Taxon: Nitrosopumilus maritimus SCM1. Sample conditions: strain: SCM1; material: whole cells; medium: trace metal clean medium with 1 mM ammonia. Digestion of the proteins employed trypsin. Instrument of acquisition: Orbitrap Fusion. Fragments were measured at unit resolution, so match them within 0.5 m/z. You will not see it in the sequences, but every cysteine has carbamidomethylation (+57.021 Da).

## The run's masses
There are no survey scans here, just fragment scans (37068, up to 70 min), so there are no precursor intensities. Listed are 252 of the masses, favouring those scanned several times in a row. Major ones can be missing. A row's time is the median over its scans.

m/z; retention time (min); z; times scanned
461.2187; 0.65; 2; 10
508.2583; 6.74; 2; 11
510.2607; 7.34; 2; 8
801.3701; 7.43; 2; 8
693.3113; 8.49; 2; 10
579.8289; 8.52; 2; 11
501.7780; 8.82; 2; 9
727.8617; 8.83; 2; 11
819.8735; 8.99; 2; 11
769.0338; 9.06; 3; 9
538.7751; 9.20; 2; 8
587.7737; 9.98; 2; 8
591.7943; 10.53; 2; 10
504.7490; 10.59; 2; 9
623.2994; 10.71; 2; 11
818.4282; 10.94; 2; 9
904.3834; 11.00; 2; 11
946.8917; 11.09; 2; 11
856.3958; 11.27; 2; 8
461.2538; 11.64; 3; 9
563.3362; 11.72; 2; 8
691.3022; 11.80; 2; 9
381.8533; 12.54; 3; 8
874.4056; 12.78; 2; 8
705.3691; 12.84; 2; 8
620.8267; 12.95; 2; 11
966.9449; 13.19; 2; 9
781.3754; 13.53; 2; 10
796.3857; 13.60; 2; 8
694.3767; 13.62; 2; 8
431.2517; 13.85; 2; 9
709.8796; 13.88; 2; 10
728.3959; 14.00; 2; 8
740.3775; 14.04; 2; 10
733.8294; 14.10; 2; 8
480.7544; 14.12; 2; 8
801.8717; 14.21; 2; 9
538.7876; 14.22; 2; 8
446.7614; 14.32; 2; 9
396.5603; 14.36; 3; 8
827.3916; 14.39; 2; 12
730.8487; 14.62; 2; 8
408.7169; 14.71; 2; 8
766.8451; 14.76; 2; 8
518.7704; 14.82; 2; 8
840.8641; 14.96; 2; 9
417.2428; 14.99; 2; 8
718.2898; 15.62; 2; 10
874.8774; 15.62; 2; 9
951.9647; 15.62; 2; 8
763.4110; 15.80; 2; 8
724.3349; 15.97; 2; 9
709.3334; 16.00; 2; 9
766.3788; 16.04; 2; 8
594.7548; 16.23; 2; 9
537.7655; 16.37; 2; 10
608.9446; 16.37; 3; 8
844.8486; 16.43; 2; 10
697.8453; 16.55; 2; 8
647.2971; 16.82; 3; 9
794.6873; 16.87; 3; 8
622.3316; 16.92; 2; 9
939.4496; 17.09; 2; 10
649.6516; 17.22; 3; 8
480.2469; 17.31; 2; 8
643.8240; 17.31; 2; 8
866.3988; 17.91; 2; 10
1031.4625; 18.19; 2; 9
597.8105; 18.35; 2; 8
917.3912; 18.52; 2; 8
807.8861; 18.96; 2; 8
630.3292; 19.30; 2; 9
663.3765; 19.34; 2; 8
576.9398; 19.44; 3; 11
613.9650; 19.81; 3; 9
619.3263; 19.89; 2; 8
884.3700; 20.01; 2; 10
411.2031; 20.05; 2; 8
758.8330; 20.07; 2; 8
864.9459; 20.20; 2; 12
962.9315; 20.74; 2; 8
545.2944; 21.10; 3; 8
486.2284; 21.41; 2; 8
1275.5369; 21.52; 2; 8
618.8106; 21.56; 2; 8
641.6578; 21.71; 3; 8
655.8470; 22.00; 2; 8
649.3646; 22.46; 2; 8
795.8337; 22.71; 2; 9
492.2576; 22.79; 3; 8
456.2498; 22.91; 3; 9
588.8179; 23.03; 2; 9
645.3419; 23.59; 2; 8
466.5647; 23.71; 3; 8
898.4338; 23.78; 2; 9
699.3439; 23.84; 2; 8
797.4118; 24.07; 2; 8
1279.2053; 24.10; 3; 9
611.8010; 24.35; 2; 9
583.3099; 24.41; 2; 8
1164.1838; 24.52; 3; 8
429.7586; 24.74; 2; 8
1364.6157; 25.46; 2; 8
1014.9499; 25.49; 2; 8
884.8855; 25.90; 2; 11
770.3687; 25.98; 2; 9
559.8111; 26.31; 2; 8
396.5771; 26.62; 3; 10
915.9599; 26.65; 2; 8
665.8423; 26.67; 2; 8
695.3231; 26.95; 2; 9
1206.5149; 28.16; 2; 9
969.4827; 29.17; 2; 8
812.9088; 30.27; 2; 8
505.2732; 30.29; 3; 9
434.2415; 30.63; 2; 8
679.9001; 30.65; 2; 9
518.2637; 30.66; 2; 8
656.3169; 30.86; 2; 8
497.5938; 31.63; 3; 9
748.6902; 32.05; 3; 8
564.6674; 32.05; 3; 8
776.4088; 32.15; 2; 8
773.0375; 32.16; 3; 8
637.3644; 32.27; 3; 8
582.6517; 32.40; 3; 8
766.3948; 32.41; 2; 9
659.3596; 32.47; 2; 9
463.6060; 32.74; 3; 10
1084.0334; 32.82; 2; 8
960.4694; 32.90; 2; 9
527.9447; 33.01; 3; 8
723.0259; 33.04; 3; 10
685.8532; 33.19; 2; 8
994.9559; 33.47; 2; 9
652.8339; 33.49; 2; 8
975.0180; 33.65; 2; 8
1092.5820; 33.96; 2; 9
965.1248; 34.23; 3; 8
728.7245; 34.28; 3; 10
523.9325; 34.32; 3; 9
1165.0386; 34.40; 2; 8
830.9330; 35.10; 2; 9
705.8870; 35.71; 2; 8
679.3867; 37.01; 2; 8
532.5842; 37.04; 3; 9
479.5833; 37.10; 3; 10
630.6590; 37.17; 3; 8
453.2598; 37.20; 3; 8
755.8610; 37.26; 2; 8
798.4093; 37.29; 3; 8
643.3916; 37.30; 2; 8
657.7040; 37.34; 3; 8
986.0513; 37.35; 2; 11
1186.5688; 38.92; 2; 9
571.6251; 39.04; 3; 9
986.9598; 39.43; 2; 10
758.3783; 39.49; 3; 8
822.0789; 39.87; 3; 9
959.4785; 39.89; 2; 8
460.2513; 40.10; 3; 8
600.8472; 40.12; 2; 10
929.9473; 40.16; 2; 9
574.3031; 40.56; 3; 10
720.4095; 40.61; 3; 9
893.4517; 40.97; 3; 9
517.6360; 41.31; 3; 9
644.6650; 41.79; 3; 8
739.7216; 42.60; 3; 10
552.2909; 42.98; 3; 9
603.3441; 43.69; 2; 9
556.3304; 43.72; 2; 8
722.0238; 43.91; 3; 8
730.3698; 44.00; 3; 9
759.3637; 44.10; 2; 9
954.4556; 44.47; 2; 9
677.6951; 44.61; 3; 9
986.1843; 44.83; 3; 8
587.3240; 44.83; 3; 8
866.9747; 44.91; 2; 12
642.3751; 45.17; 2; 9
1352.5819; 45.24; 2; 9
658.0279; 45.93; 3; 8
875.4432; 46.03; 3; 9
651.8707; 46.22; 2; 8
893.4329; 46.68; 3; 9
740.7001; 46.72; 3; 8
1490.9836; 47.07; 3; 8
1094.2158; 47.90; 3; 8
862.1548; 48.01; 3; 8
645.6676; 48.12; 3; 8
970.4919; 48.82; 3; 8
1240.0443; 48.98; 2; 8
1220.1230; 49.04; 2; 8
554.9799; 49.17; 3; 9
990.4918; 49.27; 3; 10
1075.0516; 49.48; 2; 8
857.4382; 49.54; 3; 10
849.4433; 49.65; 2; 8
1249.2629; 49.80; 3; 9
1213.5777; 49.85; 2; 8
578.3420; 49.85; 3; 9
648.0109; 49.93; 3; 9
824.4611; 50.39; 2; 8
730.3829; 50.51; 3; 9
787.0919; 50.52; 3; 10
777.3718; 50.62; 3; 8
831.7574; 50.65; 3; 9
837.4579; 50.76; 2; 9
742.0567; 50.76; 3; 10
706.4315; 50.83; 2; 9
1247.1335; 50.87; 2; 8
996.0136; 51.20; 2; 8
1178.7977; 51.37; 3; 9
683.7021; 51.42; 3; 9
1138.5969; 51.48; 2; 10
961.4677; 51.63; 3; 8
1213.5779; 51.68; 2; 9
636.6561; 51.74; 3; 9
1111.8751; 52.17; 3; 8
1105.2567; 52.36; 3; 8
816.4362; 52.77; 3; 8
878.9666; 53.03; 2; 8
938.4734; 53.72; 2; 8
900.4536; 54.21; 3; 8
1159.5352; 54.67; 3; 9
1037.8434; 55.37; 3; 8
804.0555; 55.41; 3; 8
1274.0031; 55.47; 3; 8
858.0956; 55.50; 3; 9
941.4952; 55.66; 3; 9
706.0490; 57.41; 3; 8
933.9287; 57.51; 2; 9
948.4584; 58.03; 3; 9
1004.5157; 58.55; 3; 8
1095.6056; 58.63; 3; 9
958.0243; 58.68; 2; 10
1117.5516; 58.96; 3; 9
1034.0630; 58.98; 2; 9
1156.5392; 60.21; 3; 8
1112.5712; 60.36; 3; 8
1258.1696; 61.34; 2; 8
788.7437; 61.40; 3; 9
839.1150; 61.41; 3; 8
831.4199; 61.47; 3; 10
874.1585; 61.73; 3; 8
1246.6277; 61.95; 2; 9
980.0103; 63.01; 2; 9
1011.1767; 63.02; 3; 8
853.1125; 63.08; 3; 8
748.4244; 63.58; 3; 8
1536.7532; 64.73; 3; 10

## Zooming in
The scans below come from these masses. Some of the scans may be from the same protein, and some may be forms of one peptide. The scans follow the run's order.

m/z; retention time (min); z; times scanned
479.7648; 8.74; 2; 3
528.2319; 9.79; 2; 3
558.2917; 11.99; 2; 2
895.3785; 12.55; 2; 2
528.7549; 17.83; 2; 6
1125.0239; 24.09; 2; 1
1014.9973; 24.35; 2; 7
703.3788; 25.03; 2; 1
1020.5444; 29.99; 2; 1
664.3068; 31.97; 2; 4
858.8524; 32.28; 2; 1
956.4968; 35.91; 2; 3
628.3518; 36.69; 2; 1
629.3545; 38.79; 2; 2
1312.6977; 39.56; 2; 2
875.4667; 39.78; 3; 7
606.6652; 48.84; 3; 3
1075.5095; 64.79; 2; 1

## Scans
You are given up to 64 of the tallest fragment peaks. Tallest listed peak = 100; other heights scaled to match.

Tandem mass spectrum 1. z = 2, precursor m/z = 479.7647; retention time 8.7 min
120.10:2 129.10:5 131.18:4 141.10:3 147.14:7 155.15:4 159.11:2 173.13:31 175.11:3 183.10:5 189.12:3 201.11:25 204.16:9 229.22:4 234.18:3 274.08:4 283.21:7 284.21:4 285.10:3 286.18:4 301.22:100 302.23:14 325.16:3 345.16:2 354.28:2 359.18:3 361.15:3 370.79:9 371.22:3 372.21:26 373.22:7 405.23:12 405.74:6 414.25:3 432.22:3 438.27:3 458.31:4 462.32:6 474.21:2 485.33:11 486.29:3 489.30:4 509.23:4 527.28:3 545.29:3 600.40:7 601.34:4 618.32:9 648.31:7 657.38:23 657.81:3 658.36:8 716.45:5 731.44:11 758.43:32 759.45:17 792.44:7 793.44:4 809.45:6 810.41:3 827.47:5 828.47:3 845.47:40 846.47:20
Possible peptides:
* ISTGDIAPGK	almost certain
Source protein: Blue (type 1) copper domain-containing protein (Nmar_0004, A9A4Z5)
Peak labels: {"147.14": "y1", "204.16": "y2", "301.22": "y3", "372.21": "y4", "485.33": "y5", "600.40": "y6", "657.38": "y7", "758.43": "y8", "845.47": "y9", "201.11": "b2", "302.23": "b3", "359.18": "b4", "474.21": "b5", "658.36": "b7", "129.10": "y1-H2O", "283.21": "y3-H2O", "354.28": "y4-H2O", "370.79": "y8-H2O++", "827.47": "y9-H2O", "183.10": "b2-H2O", "173.13": "a2", "373.22": "y4 iso1", "486.29": "y5 iso1", "759.45": "y8 iso1", "846.47": "y9 iso1"}

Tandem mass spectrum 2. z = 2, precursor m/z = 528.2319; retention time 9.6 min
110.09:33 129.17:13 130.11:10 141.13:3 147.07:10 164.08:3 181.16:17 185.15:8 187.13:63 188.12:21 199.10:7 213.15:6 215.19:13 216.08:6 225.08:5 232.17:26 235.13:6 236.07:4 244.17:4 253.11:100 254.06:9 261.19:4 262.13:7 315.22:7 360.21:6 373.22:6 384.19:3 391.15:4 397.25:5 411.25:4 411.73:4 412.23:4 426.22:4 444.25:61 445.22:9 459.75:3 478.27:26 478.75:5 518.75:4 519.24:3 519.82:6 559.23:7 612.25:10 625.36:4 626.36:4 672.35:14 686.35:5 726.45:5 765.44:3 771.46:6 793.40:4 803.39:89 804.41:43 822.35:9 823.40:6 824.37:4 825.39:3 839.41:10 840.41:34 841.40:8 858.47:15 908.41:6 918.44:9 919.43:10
Possible peptides:
* HDPFDPDGR	almost certain
Source protein: Blue (type 1) copper domain-containing protein (Nmar_0004, A9A4Z5)
Peak labels: {"232.17": "y2", "444.25": "y4", "559.23": "y5", "803.39": "y7", "918.44": "y8", "459.75": "y8++", "253.11": "b2", "612.25": "b5", "824.37": "b7", "215.19": "y2-NH3", "426.22": "y4-H2O", "235.13": "b2-H2O", "225.08": "a2", "519.24": "prec-H2O++", "445.22": "y4 iso1", "804.41": "y7 iso1"}

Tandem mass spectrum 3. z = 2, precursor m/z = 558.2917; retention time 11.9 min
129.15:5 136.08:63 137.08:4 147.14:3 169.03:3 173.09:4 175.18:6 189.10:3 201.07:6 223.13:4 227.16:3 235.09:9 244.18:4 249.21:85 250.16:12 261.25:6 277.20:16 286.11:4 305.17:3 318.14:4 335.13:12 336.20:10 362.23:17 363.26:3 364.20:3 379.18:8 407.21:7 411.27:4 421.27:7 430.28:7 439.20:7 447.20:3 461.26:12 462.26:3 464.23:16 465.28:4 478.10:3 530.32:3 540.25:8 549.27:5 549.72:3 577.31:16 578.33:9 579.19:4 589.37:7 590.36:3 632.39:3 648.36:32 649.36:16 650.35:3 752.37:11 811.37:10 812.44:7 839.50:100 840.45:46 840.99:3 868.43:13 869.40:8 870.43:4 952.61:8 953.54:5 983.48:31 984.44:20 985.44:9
Possible peptides:
* YISYQVTGGK	almost certain
Source protein: Uncharacterized protein (Nmar_1594, A9A612)
Peak labels: {"147.14": "y1", "261.25": "y3", "362.23": "y4", "461.26": "y5", "589.37": "y6", "752.37": "y7", "839.50": "y8", "952.61": "y9", "277.20": "b2", "364.20": "b3", "129.15": "y1-H2O", "244.18": "y3-NH3", "249.21": "a2", "549.27": "prec-H2O++", "363.26": "y4 iso1", "462.26": "y5 iso1", "590.36": "y6 iso1", "840.45": "y8 iso1", "953.54": "y9 iso1"}

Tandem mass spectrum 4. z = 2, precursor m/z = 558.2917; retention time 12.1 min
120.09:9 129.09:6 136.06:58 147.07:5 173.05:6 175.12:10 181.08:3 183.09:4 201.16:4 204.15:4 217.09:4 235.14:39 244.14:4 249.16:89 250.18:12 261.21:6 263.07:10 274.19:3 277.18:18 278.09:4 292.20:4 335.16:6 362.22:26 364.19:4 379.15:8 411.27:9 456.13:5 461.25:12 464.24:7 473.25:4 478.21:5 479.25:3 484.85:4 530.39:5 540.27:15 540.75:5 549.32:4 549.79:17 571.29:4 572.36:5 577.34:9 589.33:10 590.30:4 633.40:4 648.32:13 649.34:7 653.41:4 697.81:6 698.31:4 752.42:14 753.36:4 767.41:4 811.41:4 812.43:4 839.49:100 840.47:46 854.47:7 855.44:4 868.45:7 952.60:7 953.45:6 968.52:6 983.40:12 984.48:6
Same precursor as scan 3 and at about the same time. Recurring here: that scan's b3, y1, y3, y4, y5, y6, y7 and y8.
Possible peptides:
* YISYQVTGGK	almost certain
Source protein: Uncharacterized protein (Nmar_1594, A9A612)
Peak labels: {"147.07": "y1", "204.15": "y2", "261.21": "y3", "362.22": "y4", "461.25": "y5", "589.33": "y6", "752.42": "y7", "839.49": "y8", "277.18": "b2", "364.19": "b3", "855.44": "b7", "129.09": "y1-H2O", "244.14": "y3-NH3", "571.29": "y6-H2O", "572.36": "y6-NH3", "411.27": "y8-H2O++", "249.16": "a2", "549.32": "prec-H2O++", "590.30": "y6 iso1", "753.36": "y7 iso1", "840.47": "y8 iso1"}

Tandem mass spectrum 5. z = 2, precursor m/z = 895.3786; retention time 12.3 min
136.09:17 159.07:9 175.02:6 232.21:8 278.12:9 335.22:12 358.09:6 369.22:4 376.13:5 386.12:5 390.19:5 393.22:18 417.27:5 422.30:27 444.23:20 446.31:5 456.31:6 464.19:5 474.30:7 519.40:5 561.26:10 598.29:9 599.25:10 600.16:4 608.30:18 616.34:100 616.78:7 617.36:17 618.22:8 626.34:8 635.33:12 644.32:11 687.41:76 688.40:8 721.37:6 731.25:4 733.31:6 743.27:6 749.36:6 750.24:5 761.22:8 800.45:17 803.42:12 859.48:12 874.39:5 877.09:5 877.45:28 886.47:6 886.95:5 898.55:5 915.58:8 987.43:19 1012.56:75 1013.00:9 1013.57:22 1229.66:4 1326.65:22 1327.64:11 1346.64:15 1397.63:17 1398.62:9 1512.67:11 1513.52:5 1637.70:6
Relative to scan 2, this peptide measures about 734.29 Da heavier. Recurring here: scan 2's y2, y4 and y7. Moved by the same mass: scan 2's b2 to 987.43 (b8 here), b5 to 1346.64 (b11 here).
Possible peptides:
* ENYGDRHDPFDPDGR	more likely than not
Source protein: Blue (type 1) copper domain-containing protein (Nmar_0004, A9A4Z5), if the peptide is right
Peak labels: {"175.02": "y1", "232.21": "y2", "444.23": "y4", "803.42": "y7", "1326.65": "y11", "464.19": "b4", "987.43": "b8", "616.34": "b10++", "1346.64": "b11", "393.22": "y7-H2O++", "519.40": "y9-H2O++", "390.19": "b3-NH3", "446.31": "b4-H2O", "561.26": "b5-H2O", "886.47": "prec-H2O++", "136.09": "imm. Y", "1327.64": "y11 iso1"}

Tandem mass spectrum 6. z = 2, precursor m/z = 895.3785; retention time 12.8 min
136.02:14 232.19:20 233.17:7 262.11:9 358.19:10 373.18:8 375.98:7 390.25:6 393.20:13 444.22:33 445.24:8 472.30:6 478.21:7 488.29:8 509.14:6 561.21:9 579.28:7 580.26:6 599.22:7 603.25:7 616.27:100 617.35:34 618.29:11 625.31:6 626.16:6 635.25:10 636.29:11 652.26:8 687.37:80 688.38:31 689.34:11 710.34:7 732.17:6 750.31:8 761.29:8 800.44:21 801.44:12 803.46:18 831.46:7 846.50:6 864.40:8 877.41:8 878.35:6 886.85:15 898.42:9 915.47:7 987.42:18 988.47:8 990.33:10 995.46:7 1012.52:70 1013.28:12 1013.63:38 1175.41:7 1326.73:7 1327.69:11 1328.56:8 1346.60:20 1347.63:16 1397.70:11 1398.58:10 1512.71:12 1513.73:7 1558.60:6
Relative to scan 2, the neutral mass is about 734.29 Da heavier. Shared peaks include that scan's y2, y4 and y7. Moved by the same mass: that scan's b2 to 987.42 (b8 here), b5 to 1346.60 (b11 here), b7 to 1558.60 (b13 here).
Possible peptides:
* ENYGDRHDPFDPDGR	highly likely
Source protein: Blue (type 1) copper domain-containing protein (Nmar_0004, A9A4Z5)
Peak labels: {"232.19": "y2", "444.22": "y4", "803.46": "y7", "1326.73": "y11", "579.28": "b5", "987.42": "b8", "616.27": "b10++", "1346.60": "b11", "1558.60": "b13", "393.20": "y7-H2O++", "390.25": "b3-NH3", "561.21": "b5-H2O", "136.02": "imm. Y", "445.24": "y4 iso1", "988.47": "b8 iso1", "1347.63": "b11 iso1"}

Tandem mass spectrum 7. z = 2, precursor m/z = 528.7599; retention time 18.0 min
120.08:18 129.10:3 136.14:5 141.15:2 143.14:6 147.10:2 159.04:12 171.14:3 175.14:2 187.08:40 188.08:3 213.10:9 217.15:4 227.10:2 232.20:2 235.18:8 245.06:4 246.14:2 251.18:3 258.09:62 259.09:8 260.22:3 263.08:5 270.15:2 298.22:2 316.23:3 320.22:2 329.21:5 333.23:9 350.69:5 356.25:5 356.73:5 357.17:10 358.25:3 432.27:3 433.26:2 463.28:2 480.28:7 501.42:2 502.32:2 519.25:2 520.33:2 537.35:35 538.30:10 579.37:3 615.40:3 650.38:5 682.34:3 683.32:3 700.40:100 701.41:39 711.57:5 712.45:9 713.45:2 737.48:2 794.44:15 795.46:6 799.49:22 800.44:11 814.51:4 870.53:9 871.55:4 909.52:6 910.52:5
Possible peptides:
* DAAVYGFTGR	almost certain
Source protein: Blue (type 1) copper domain-containing protein (Nmar_0004, A9A4Z5)
Peak labels: {"175.14": "y1", "232.20": "y2", "333.23": "y3", "480.28": "y4", "537.35": "y5", "700.40": "y6", "350.69": "y6++", "799.49": "y7", "870.53": "y8", "187.08": "b2", "258.09": "b3", "357.17": "b4", "316.23": "y3-NH3", "519.25": "y5-H2O", "682.34": "y6-H2O", "159.04": "a2", "329.21": "a4", "120.08": "imm. F", "136.14": "imm. Y", "358.25": "b4 iso1", "538.30": "y5 iso1", "701.41": "y6 iso1", "800.44": "y7 iso1", "871.55": "y8 iso1"}

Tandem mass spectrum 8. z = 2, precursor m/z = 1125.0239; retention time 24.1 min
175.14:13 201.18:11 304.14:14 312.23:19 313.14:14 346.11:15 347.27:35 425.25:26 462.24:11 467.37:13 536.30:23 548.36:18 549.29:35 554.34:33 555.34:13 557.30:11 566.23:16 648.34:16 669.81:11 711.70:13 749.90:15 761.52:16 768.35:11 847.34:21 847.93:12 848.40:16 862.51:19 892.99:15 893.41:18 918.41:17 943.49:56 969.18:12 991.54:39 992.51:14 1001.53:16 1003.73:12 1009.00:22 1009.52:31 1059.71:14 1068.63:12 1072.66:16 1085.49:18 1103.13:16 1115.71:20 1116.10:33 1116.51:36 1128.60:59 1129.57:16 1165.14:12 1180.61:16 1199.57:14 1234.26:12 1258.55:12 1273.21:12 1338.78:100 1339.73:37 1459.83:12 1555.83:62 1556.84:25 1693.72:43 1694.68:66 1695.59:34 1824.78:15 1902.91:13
Possible peptides:
* MTMTTQGCPLHETLVSDATR	almost certain
Source protein: MIP18 family-like domain-containing protein (Nmar_0172, A9A1U7)
Peak labels: {"175.14": "y1", "347.27": "y3", "462.24": "y4", "549.29": "y5", "648.34": "y6", "761.52": "y7", "862.51": "y8", "991.54": "y9", "1128.60": "y10", "1338.78": "y12", "669.81": "y12++", "749.90": "y13++", "1555.83": "y14", "892.99": "y16++", "943.49": "y17++", "1009.00": "y18++", "1059.71": "y19++", "566.23": "b5", "1258.55": "b11", "1902.91": "b17", "346.11": "b3-H2O", "548.36": "b5-H2O", "893.41": "b8-H2O", "1116.10": "prec-H2O++", "992.51": "y9 iso1", "1129.57": "y10 iso1", "1339.73": "y12 iso1", "1556.84": "y14 iso1"}

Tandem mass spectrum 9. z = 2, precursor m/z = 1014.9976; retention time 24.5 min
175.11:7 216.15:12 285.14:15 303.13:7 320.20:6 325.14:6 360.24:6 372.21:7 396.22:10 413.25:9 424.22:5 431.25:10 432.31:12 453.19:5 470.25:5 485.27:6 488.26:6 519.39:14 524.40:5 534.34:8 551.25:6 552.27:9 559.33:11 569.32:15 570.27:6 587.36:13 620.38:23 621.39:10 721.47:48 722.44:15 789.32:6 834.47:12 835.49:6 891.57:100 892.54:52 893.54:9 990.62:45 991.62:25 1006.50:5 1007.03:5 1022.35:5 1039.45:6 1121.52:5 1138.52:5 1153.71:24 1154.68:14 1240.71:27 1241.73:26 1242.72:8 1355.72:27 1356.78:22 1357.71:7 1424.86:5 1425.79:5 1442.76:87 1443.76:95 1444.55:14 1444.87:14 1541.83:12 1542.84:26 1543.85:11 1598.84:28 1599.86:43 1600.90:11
Possible peptides:
* GASSQGVSDSYVGLTTSGSIR	almost certain
Source protein: Blue (type 1) copper domain-containing protein (Nmar_0004, A9A4Z5)
Peak labels: {"175.11": "y1", "432.31": "y4", "519.39": "y5", "620.38": "y6", "721.47": "y7", "834.47": "y8", "891.57": "y9", "990.62": "y10", "1153.71": "y11", "1240.71": "y12", "1355.72": "y13", "1442.76": "y14", "1541.83": "y15", "1598.84": "y16", "216.15": "b3", "303.13": "b4", "431.25": "b5", "488.26": "b6", "587.36": "b7", "789.32": "b9", "1039.45": "b11", "1138.52": "b12", "1424.86": "y14-H2O", "1425.79": "y14-NH3", "285.14": "b4-H2O", "413.25": "b5-H2O", "470.25": "b6-H2O", "569.32": "b7-H2O", "1022.35": "b11-NH3", "1121.52": "b12-NH3", "559.33": "a7", "621.39": "y6 iso1", "722.44": "y7 iso1", "835.49": "y8 iso1", "892.54": "y9 iso1", "991.62": "y10 iso1", "1154.68": "y11 iso1", "1241.73": "y12 iso1", "1356.78": "y13 iso1", "1443.76": "y14 iso1"}

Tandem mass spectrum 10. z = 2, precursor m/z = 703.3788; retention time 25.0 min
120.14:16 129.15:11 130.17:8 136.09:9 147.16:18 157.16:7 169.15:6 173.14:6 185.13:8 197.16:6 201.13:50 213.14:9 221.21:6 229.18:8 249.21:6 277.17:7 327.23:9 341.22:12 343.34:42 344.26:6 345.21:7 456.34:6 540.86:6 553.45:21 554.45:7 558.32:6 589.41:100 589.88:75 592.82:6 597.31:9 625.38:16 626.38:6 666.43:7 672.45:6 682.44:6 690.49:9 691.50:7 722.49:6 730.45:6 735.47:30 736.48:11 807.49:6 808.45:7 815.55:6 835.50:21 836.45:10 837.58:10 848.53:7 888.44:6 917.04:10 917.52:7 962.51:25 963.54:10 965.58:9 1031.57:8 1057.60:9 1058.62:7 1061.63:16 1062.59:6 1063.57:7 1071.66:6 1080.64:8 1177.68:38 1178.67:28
Possible peptides:
* DIPDQFHPIPVK	almost certain
Source protein: Uncharacterized protein (Nmar_1594, A9A612)
Peak labels: {"147.16": "y1", "343.34": "y3", "456.34": "y4", "553.45": "y5", "690.49": "y6", "837.58": "y7", "965.58": "y8", "1080.64": "y9", "540.86": "y9++", "1177.68": "y10", "589.41": "y10++", "129.15": "y1-H2O", "672.45": "y6-H2O", "835.50": "b7-H2O", "201.13": "a2", "120.14": "imm. F", "554.45": "y5 iso1", "1178.67": "y10 iso1"}

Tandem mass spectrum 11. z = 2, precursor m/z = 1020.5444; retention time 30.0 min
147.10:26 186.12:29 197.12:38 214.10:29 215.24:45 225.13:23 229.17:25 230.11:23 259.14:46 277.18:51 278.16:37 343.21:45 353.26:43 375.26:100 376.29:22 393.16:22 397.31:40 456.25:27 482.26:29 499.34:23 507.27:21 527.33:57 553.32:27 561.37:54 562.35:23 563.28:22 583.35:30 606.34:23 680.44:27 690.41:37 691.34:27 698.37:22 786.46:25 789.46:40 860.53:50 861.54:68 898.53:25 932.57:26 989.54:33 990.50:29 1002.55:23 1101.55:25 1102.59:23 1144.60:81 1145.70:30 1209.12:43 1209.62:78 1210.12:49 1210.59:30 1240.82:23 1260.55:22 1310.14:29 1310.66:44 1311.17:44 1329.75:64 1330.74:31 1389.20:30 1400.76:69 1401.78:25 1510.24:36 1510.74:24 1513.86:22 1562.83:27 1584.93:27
Possible peptides:
* DGGLIAIAGQPDAPNVEFKK	almost certain
Source protein: MIP18 family-like domain-containing protein (Nmar_0172, A9A1U7)
Peak labels: {"147.10": "y1", "861.54": "y7", "932.57": "y8", "1144.60": "y10", "1329.75": "y12", "1400.76": "y13", "1513.86": "y14", "1584.93": "y15", "230.11": "b3", "343.21": "b4", "456.25": "b5", "527.33": "b6", "499.34": "a6", "1145.70": "y10 iso1", "1330.74": "y12 iso1", "1401.78": "y13 iso1"}

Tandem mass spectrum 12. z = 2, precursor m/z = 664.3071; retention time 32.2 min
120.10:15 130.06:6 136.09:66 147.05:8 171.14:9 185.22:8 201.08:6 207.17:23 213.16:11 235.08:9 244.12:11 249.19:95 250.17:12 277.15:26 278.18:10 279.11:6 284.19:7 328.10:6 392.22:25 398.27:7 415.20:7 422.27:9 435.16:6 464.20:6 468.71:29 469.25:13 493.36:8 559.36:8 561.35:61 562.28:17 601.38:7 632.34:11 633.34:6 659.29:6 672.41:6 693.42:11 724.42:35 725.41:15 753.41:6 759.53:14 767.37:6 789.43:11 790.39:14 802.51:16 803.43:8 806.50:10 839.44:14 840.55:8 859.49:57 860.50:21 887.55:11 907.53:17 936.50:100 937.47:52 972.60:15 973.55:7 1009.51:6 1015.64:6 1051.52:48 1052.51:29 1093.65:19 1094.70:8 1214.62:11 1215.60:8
Possible peptides:
* LYDPDYPWMK	almost certain
Source protein: Blue (type 1) copper domain-containing protein (Nmar_0004, A9A4Z5)
Peak labels: {"147.05": "y1", "278.18": "y2", "464.20": "y3", "561.35": "y4", "724.42": "y5", "839.44": "y6", "936.50": "y7", "468.71": "y7++", "1051.52": "y8", "1214.62": "y9", "277.15": "b2", "392.22": "b3", "767.37": "b6", "130.06": "y1-NH3", "249.19": "a2", "136.09": "imm. Y", "562.28": "y4 iso1", "725.41": "y5 iso1", "840.55": "y6 iso1", "937.47": "y7 iso1", "1052.51": "y8 iso1", "1215.60": "y9 iso1"}

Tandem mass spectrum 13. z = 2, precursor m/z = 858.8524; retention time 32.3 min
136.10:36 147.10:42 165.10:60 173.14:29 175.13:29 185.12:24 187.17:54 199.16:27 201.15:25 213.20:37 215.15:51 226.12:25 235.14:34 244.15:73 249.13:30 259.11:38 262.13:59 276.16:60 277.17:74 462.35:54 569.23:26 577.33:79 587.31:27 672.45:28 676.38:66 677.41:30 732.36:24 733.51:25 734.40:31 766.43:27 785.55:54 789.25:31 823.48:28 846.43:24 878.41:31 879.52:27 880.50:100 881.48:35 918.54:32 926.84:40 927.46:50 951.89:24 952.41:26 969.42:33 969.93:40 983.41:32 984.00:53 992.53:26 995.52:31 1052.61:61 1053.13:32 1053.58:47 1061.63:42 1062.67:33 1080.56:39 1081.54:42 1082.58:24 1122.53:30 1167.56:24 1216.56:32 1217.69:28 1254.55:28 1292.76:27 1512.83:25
Possible peptides: unidentified

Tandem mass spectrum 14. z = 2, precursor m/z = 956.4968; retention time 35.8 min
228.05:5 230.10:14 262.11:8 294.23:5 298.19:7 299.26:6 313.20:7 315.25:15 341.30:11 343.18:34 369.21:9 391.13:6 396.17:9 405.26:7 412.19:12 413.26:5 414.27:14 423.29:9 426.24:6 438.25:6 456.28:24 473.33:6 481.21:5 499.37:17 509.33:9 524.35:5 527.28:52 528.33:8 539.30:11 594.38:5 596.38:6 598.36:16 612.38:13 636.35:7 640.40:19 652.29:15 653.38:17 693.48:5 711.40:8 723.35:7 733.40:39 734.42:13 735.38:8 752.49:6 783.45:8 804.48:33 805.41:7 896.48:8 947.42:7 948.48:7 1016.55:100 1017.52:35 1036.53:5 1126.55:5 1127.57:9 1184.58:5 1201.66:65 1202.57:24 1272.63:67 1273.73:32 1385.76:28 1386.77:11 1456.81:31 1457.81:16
Compared with scan 11, this peptide measures about 128.10 Da lighter. The peaks in common include scan 11's b3, b4, b5 and b6. Shifted by that mass: that scan's y7 to 733.40 (y6 here), y8 to 804.48 (y7 here), y10 to 1016.55 (y9 here), y12 to 1201.66 (y11 here), y13 to 1272.63 (y12 here).
Possible peptides:
* DGGLIAIAGQPDAPNVEFK	almost certain
Source protein: MIP18 family-like domain-containing protein (Nmar_0172, A9A1U7)
Peak labels: {"294.23": "y2", "423.29": "y3", "636.35": "y5", "733.40": "y6", "804.48": "y7", "1016.55": "y9", "1201.66": "y11", "1272.63": "y12", "1385.76": "y13", "1456.81": "y14", "230.10": "b3", "343.18": "b4", "456.28": "b5", "527.28": "b6", "640.40": "b7", "711.40": "b8", "896.48": "b10", "405.26": "y3-H2O", "1126.55": "y10-H2O", "1127.57": "y10-NH3", "1184.58": "y11-NH3", "438.25": "b5-H2O", "509.33": "b6-H2O", "315.25": "a4", "499.37": "a6", "612.38": "a7", "947.42": "prec-H2O++", "528.33": "b6 iso1", "734.42": "y6 iso1", "805.41": "y7 iso1", "1017.52": "y9 iso1", "1202.57": "y11 iso1", "1273.73": "y12 iso1", "1386.77": "y13 iso1", "1457.81": "y14 iso1"}

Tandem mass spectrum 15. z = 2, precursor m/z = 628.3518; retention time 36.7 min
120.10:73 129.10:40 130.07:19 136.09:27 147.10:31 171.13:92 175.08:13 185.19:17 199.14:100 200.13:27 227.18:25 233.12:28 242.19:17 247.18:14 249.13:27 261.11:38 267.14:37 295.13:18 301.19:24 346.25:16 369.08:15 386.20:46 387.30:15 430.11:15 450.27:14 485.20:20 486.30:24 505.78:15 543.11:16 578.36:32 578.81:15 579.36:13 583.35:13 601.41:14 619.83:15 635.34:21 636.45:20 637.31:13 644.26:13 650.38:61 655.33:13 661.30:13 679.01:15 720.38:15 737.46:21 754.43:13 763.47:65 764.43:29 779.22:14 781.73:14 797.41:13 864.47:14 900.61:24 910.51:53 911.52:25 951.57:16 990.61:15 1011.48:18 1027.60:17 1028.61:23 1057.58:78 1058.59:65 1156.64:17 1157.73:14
Possible peptides:
* VVFFLAETTTK	almost certain
Source protein: Bis(5'-nucleosyl)-tetraphosphatase [asymmetrical] (Nmar_1417, A9A3Q1)
Peak labels: {"147.10": "y1", "450.27": "y4", "579.36": "y5", "650.38": "y6", "763.47": "y7", "910.51": "y8", "1057.58": "y9", "1156.64": "y10", "578.81": "y10++", "199.14": "b2", "346.25": "b3", "129.10": "y1-H2O", "990.61": "b9-H2O", "171.13": "a2", "120.10": "imm. F", "764.43": "y7 iso1", "911.52": "y8 iso1", "1058.59": "y9 iso1", "1157.73": "y10 iso1"}

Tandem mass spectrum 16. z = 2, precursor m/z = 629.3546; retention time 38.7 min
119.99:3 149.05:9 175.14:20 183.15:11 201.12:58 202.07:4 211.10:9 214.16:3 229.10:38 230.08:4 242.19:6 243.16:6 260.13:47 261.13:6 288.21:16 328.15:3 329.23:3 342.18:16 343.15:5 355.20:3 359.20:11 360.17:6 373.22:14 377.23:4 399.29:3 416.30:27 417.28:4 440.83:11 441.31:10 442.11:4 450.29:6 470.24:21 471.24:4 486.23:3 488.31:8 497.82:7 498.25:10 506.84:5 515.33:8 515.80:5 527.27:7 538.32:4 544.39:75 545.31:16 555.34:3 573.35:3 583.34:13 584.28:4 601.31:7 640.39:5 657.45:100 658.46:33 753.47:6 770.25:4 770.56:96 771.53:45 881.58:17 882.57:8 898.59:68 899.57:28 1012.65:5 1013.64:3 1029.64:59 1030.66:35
Possible peptides:
* EVMQLLQQLR	almost certain
Source protein: MIP18 family-like domain-containing protein (Nmar_0172, A9A1U7)
Peak labels: {"175.14": "y1", "288.21": "y2", "416.30": "y3", "544.39": "y4", "657.45": "y5", "329.23": "y5++", "770.56": "y6", "898.59": "y7", "1029.64": "y8", "515.33": "y8++", "229.10": "b2", "360.17": "b3", "488.31": "b4", "601.31": "b5", "399.29": "y3-NH3", "527.27": "y4-NH3", "640.39": "y5-NH3", "753.47": "y6-NH3", "881.58": "y7-NH3", "1012.65": "y8-NH3", "211.10": "b2-H2O", "342.18": "b3-H2O", "470.24": "b4-H2O", "583.34": "b5-H2O", "201.12": "a2", "573.35": "a5", "417.28": "y3 iso1", "545.31": "y4 iso1", "658.46": "y5 iso1", "771.53": "y6 iso1", "882.57": "y7-NH3 iso1", "899.57": "y7 iso1", "1013.64": "y8-NH3 iso1", "1030.66": "y8 iso1"}

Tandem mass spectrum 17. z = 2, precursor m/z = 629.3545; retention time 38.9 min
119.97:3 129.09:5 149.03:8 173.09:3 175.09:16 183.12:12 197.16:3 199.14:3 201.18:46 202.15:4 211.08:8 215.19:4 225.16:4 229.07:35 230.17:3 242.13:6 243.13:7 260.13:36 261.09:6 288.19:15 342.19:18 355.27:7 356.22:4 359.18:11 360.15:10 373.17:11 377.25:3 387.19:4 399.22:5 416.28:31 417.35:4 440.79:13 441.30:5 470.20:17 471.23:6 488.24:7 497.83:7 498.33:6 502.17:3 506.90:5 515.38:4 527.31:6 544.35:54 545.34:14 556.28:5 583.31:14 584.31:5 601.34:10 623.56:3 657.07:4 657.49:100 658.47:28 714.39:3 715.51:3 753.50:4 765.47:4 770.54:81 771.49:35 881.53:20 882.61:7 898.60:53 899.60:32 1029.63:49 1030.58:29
Same precursor as scan 16 and at about the same time. Recurring here: scan 16's y2, y3, y4, y5, y6, y7, y8 and y8++.
Possible peptides:
* EVMQLLQQLR	almost certain
Source protein: MIP18 family-like domain-containing protein (Nmar_0172, A9A1U7)
Peak labels: {"175.09": "y1", "288.19": "y2", "416.28": "y3", "544.35": "y4", "657.49": "y5", "770.54": "y6", "898.60": "y7", "1029.63": "y8", "515.38": "y8++", "229.07": "b2", "360.15": "b3", "488.24": "b4", "601.34": "b5", "714.39": "b6", "399.22": "y3-NH3", "527.31": "y4-NH3", "753.50": "y6-NH3", "881.53": "y7-NH3", "211.08": "b2-H2O", "342.19": "b3-H2O", "470.20": "b4-H2O", "583.31": "b5-H2O", "201.18": "a2", "417.35": "y3 iso1", "545.34": "y4 iso1", "658.47": "y5 iso1", "771.49": "y6 iso1", "882.61": "y7-NH3 iso1", "899.60": "y7 iso1", "1030.58": "y8 iso1"}

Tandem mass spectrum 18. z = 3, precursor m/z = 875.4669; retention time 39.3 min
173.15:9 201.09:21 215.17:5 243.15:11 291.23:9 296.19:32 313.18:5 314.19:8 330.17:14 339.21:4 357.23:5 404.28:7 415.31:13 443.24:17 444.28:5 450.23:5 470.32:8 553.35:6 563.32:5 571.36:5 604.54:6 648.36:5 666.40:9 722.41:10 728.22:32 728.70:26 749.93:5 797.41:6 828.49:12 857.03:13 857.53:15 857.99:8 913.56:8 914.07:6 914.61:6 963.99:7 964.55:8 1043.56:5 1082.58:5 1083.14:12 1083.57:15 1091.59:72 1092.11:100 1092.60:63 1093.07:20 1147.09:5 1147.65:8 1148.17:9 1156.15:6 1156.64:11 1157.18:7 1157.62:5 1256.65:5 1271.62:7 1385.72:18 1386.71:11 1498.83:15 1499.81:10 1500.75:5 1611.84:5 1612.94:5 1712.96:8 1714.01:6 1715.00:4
Possible peptides:
* ISIEPGTTITIINDDNVSHSILSGK	almost certain
Source protein: Blue (type 1) copper domain-containing protein (Nmar_0004, A9A4Z5)
Peak labels: {"291.23": "y3", "404.28": "y4", "604.54": "y6", "828.49": "y8", "1156.64": "y11", "1271.62": "y12", "1385.72": "y13", "1498.83": "y14", "749.93": "y14++", "1611.84": "y15", "1712.96": "y16", "857.03": "y16++", "913.56": "y17++", "963.99": "y18++", "1091.59": "y21++", "728.22": "y21+++", "1156.15": "y22++", "201.09": "b2", "314.19": "b3", "443.24": "b4", "797.41": "y15-H2O++", "1082.58": "y21-H2O++", "1147.09": "y22-H2O++", "296.19": "b3-H2O", "173.15": "a2", "722.41": "y21-H2O+++ or y21-NH3+++", "444.28": "b4 iso1", "1386.71": "y13 iso1", "1499.81": "y14 iso1", "1612.94": "y15 iso1", "1714.01": "y16 iso1"}

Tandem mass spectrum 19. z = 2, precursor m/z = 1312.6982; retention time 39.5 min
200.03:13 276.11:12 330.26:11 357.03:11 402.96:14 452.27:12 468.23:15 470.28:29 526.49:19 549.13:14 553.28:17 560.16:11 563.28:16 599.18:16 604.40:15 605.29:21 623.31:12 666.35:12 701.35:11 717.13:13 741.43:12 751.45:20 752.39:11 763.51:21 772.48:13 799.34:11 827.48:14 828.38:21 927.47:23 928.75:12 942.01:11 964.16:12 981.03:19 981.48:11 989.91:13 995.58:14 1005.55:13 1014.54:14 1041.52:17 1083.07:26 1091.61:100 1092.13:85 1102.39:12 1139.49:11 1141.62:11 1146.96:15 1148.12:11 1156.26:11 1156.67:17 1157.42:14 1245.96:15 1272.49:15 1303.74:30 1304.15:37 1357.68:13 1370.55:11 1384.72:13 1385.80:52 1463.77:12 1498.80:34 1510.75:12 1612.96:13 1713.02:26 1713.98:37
The same neutral mass as scan 18, in a different charge state and at about the same time. Shared peaks include scan 18's y8, y11, y13, y14, y16, y18++, y21++ and y22++.
Possible peptides:
* ISIEPGTTITIINDDNVSHSILSGK	almost certain
Source protein: Blue (type 1) copper domain-containing protein (Nmar_0004, A9A4Z5)
Peak labels: {"604.40": "y6", "741.43": "y7", "828.38": "y8", "927.47": "y9", "1041.52": "y10", "1156.67": "y11", "1385.80": "y13", "1498.80": "y14", "1713.02": "y16", "964.16": "y18++", "1014.54": "y19++", "1091.61": "y21++", "1156.26": "y22++", "799.34": "b8", "995.58": "b10-H2O", "1304.15": "prec-H2O++"}

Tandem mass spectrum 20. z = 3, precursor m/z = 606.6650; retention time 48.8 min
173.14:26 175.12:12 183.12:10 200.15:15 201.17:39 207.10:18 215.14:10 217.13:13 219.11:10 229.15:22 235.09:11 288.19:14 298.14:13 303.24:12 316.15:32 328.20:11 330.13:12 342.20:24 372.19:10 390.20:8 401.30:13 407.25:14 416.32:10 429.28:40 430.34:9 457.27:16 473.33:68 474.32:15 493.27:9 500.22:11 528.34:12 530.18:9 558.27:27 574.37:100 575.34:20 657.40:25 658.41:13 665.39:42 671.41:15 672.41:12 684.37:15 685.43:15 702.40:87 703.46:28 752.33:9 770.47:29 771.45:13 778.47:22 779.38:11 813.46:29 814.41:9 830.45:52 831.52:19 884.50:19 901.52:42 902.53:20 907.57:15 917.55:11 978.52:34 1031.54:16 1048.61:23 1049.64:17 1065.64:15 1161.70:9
Possible peptides:
* VTDLVEIFAQQTGLQR	almost certain
Source protein: MIP18 family-like domain-containing protein (Nmar_0172, A9A1U7)
Peak labels: {"175.12": "y1", "303.24": "y2", "416.32": "y3", "473.33": "y4", "574.37": "y5", "702.40": "y6", "830.45": "y7", "901.52": "y8", "1048.61": "y9", "1161.70": "y10", "201.17": "b2", "316.15": "b3", "429.28": "b4", "528.34": "b5", "657.40": "b6", "770.47": "b7", "917.55": "b8", "684.37": "y6-H2O", "685.43": "y6-NH3", "884.50": "y8-NH3", "1031.54": "y9-NH3", "183.12": "b2-H2O", "298.14": "b3-H2O", "173.14": "a2", "288.19": "a3", "401.30": "a4", "813.46": "y7-NH3 or b15-H2O++", "430.34": "b4 iso1", "474.32": "y4 iso1", "575.34": "y5 iso1", "658.41": "b6 iso1", "703.46": "y6 iso1", "771.45": "b7 iso1", "831.52": "y7 iso1", "902.53": "y8 iso1", "1049.64": "y9 iso1"}

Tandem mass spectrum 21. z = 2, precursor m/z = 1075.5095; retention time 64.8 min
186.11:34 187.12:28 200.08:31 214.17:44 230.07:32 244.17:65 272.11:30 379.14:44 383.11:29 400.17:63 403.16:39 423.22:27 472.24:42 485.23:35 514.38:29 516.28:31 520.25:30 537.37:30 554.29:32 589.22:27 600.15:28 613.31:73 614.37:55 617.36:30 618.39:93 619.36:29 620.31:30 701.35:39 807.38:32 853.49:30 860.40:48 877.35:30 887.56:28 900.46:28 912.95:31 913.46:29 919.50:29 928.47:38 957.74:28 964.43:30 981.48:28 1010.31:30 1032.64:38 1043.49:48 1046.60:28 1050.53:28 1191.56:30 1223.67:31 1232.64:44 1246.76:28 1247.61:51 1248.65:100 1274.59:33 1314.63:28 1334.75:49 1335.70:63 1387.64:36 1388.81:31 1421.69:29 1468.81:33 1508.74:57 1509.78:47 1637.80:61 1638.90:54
Possible peptides:
* INGDIESSSGFDTTISFFGR	almost certain
Source protein: Blue (type 1) copper domain-containing protein (Nmar_0004, A9A4Z5)
Peak labels: {"379.14": "y3", "613.31": "y5", "928.47": "y8", "1043.49": "y9", "1247.61": "y11", "1334.75": "y12", "1421.69": "y13", "1508.74": "y14", "1637.80": "y15", "400.17": "b4", "214.17": "y2-H2O", "383.11": "b4-NH3", "200.08": "a2", "485.23": "a5", "701.35": "a7", "1509.78": "y14 iso1", "1638.90": "y15 iso1"}

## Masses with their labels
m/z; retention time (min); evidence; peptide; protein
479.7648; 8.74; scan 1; ISTGDIAPGK; Blue (type 1) copper domain-containing protein (A9A4Z5)
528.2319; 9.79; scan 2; HDPFDPDGR; Blue (type 1) copper domain-containing protein (A9A4Z5)
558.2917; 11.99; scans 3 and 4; YISYQVTGGK; Uncharacterized protein (A9A612)
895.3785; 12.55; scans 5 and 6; ENYGDRHDPFDPDGR; Blue (type 1) copper domain-containing protein (A9A4Z5)
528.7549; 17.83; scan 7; DAAVYGFTGR; Blue (type 1) copper domain-containing protein (A9A4Z5)
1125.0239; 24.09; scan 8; MTMTTQGCPLHETLVSDATR; MIP18 family-like domain-containing protein (A9A1U7)
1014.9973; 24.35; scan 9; GASSQGVSDSYVGLTTSGSIR; Blue (type 1) copper domain-containing protein (A9A4Z5)
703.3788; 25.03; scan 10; DIPDQFHPIPVK; Uncharacterized protein (A9A612)
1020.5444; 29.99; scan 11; DGGLIAIAGQPDAPNVEFKK; MIP18 family-like domain-containing protein (A9A1U7)
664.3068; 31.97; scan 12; LYDPDYPWMK; Blue (type 1) copper domain-containing protein (A9A4Z5)
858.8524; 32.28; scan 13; unknown; -
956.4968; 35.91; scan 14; DGGLIAIAGQPDAPNVEFK; MIP18 family-like domain-containing protein (A9A1U7)
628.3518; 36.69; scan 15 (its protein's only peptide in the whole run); VVFFLAETTTK; Bis(5'-nucleosyl)-tetraphosphatase [asymmetrical] (A9A3Q1) (rests on one peptide)
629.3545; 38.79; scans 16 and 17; EVMQLLQQLR; MIP18 family-like domain-containing protein (A9A1U7)
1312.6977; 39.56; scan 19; ISIEPGTTITIINDDNVSHSILSGK; Blue (type 1) copper domain-containing protein (A9A4Z5)
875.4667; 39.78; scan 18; ISIEPGTTITIINDDNVSHSILSGK; Blue (type 1) copper domain-containing protein (A9A4Z5)
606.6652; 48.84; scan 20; VTDLVEIFAQQTGLQR; MIP18 family-like domain-containing protein (A9A1U7)
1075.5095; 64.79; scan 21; INGDIESSSGFDTTISFFGR; Blue (type 1) copper domain-containing protein (A9A4Z5)

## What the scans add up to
- Scans 1, 2, 6, 7, 9, 12, 18, 19 and 21: 8 peptides of Blue (type 1) copper domain-containing protein (Nmar_0004, A9A4Z5). These scans cover residues 99-118, 125-134, 175-195, 204-253 and 267-276 of its 298 residues. Scan 5 may belong here too.
- Scans 3, 4 and 10: 2 peptides of Uncharacterized protein (Nmar_1594, A9A612). These scans cover residues 66-75 and 109-120 of its 221 residues.
- Scans 8, 11, 14, 16, 17 and 20: 5 peptides of MIP18 family-like domain-containing protein (Nmar_0172, A9A1U7). These scans cover residues 46-65, 162-177 and 183-212 of its 212 residues.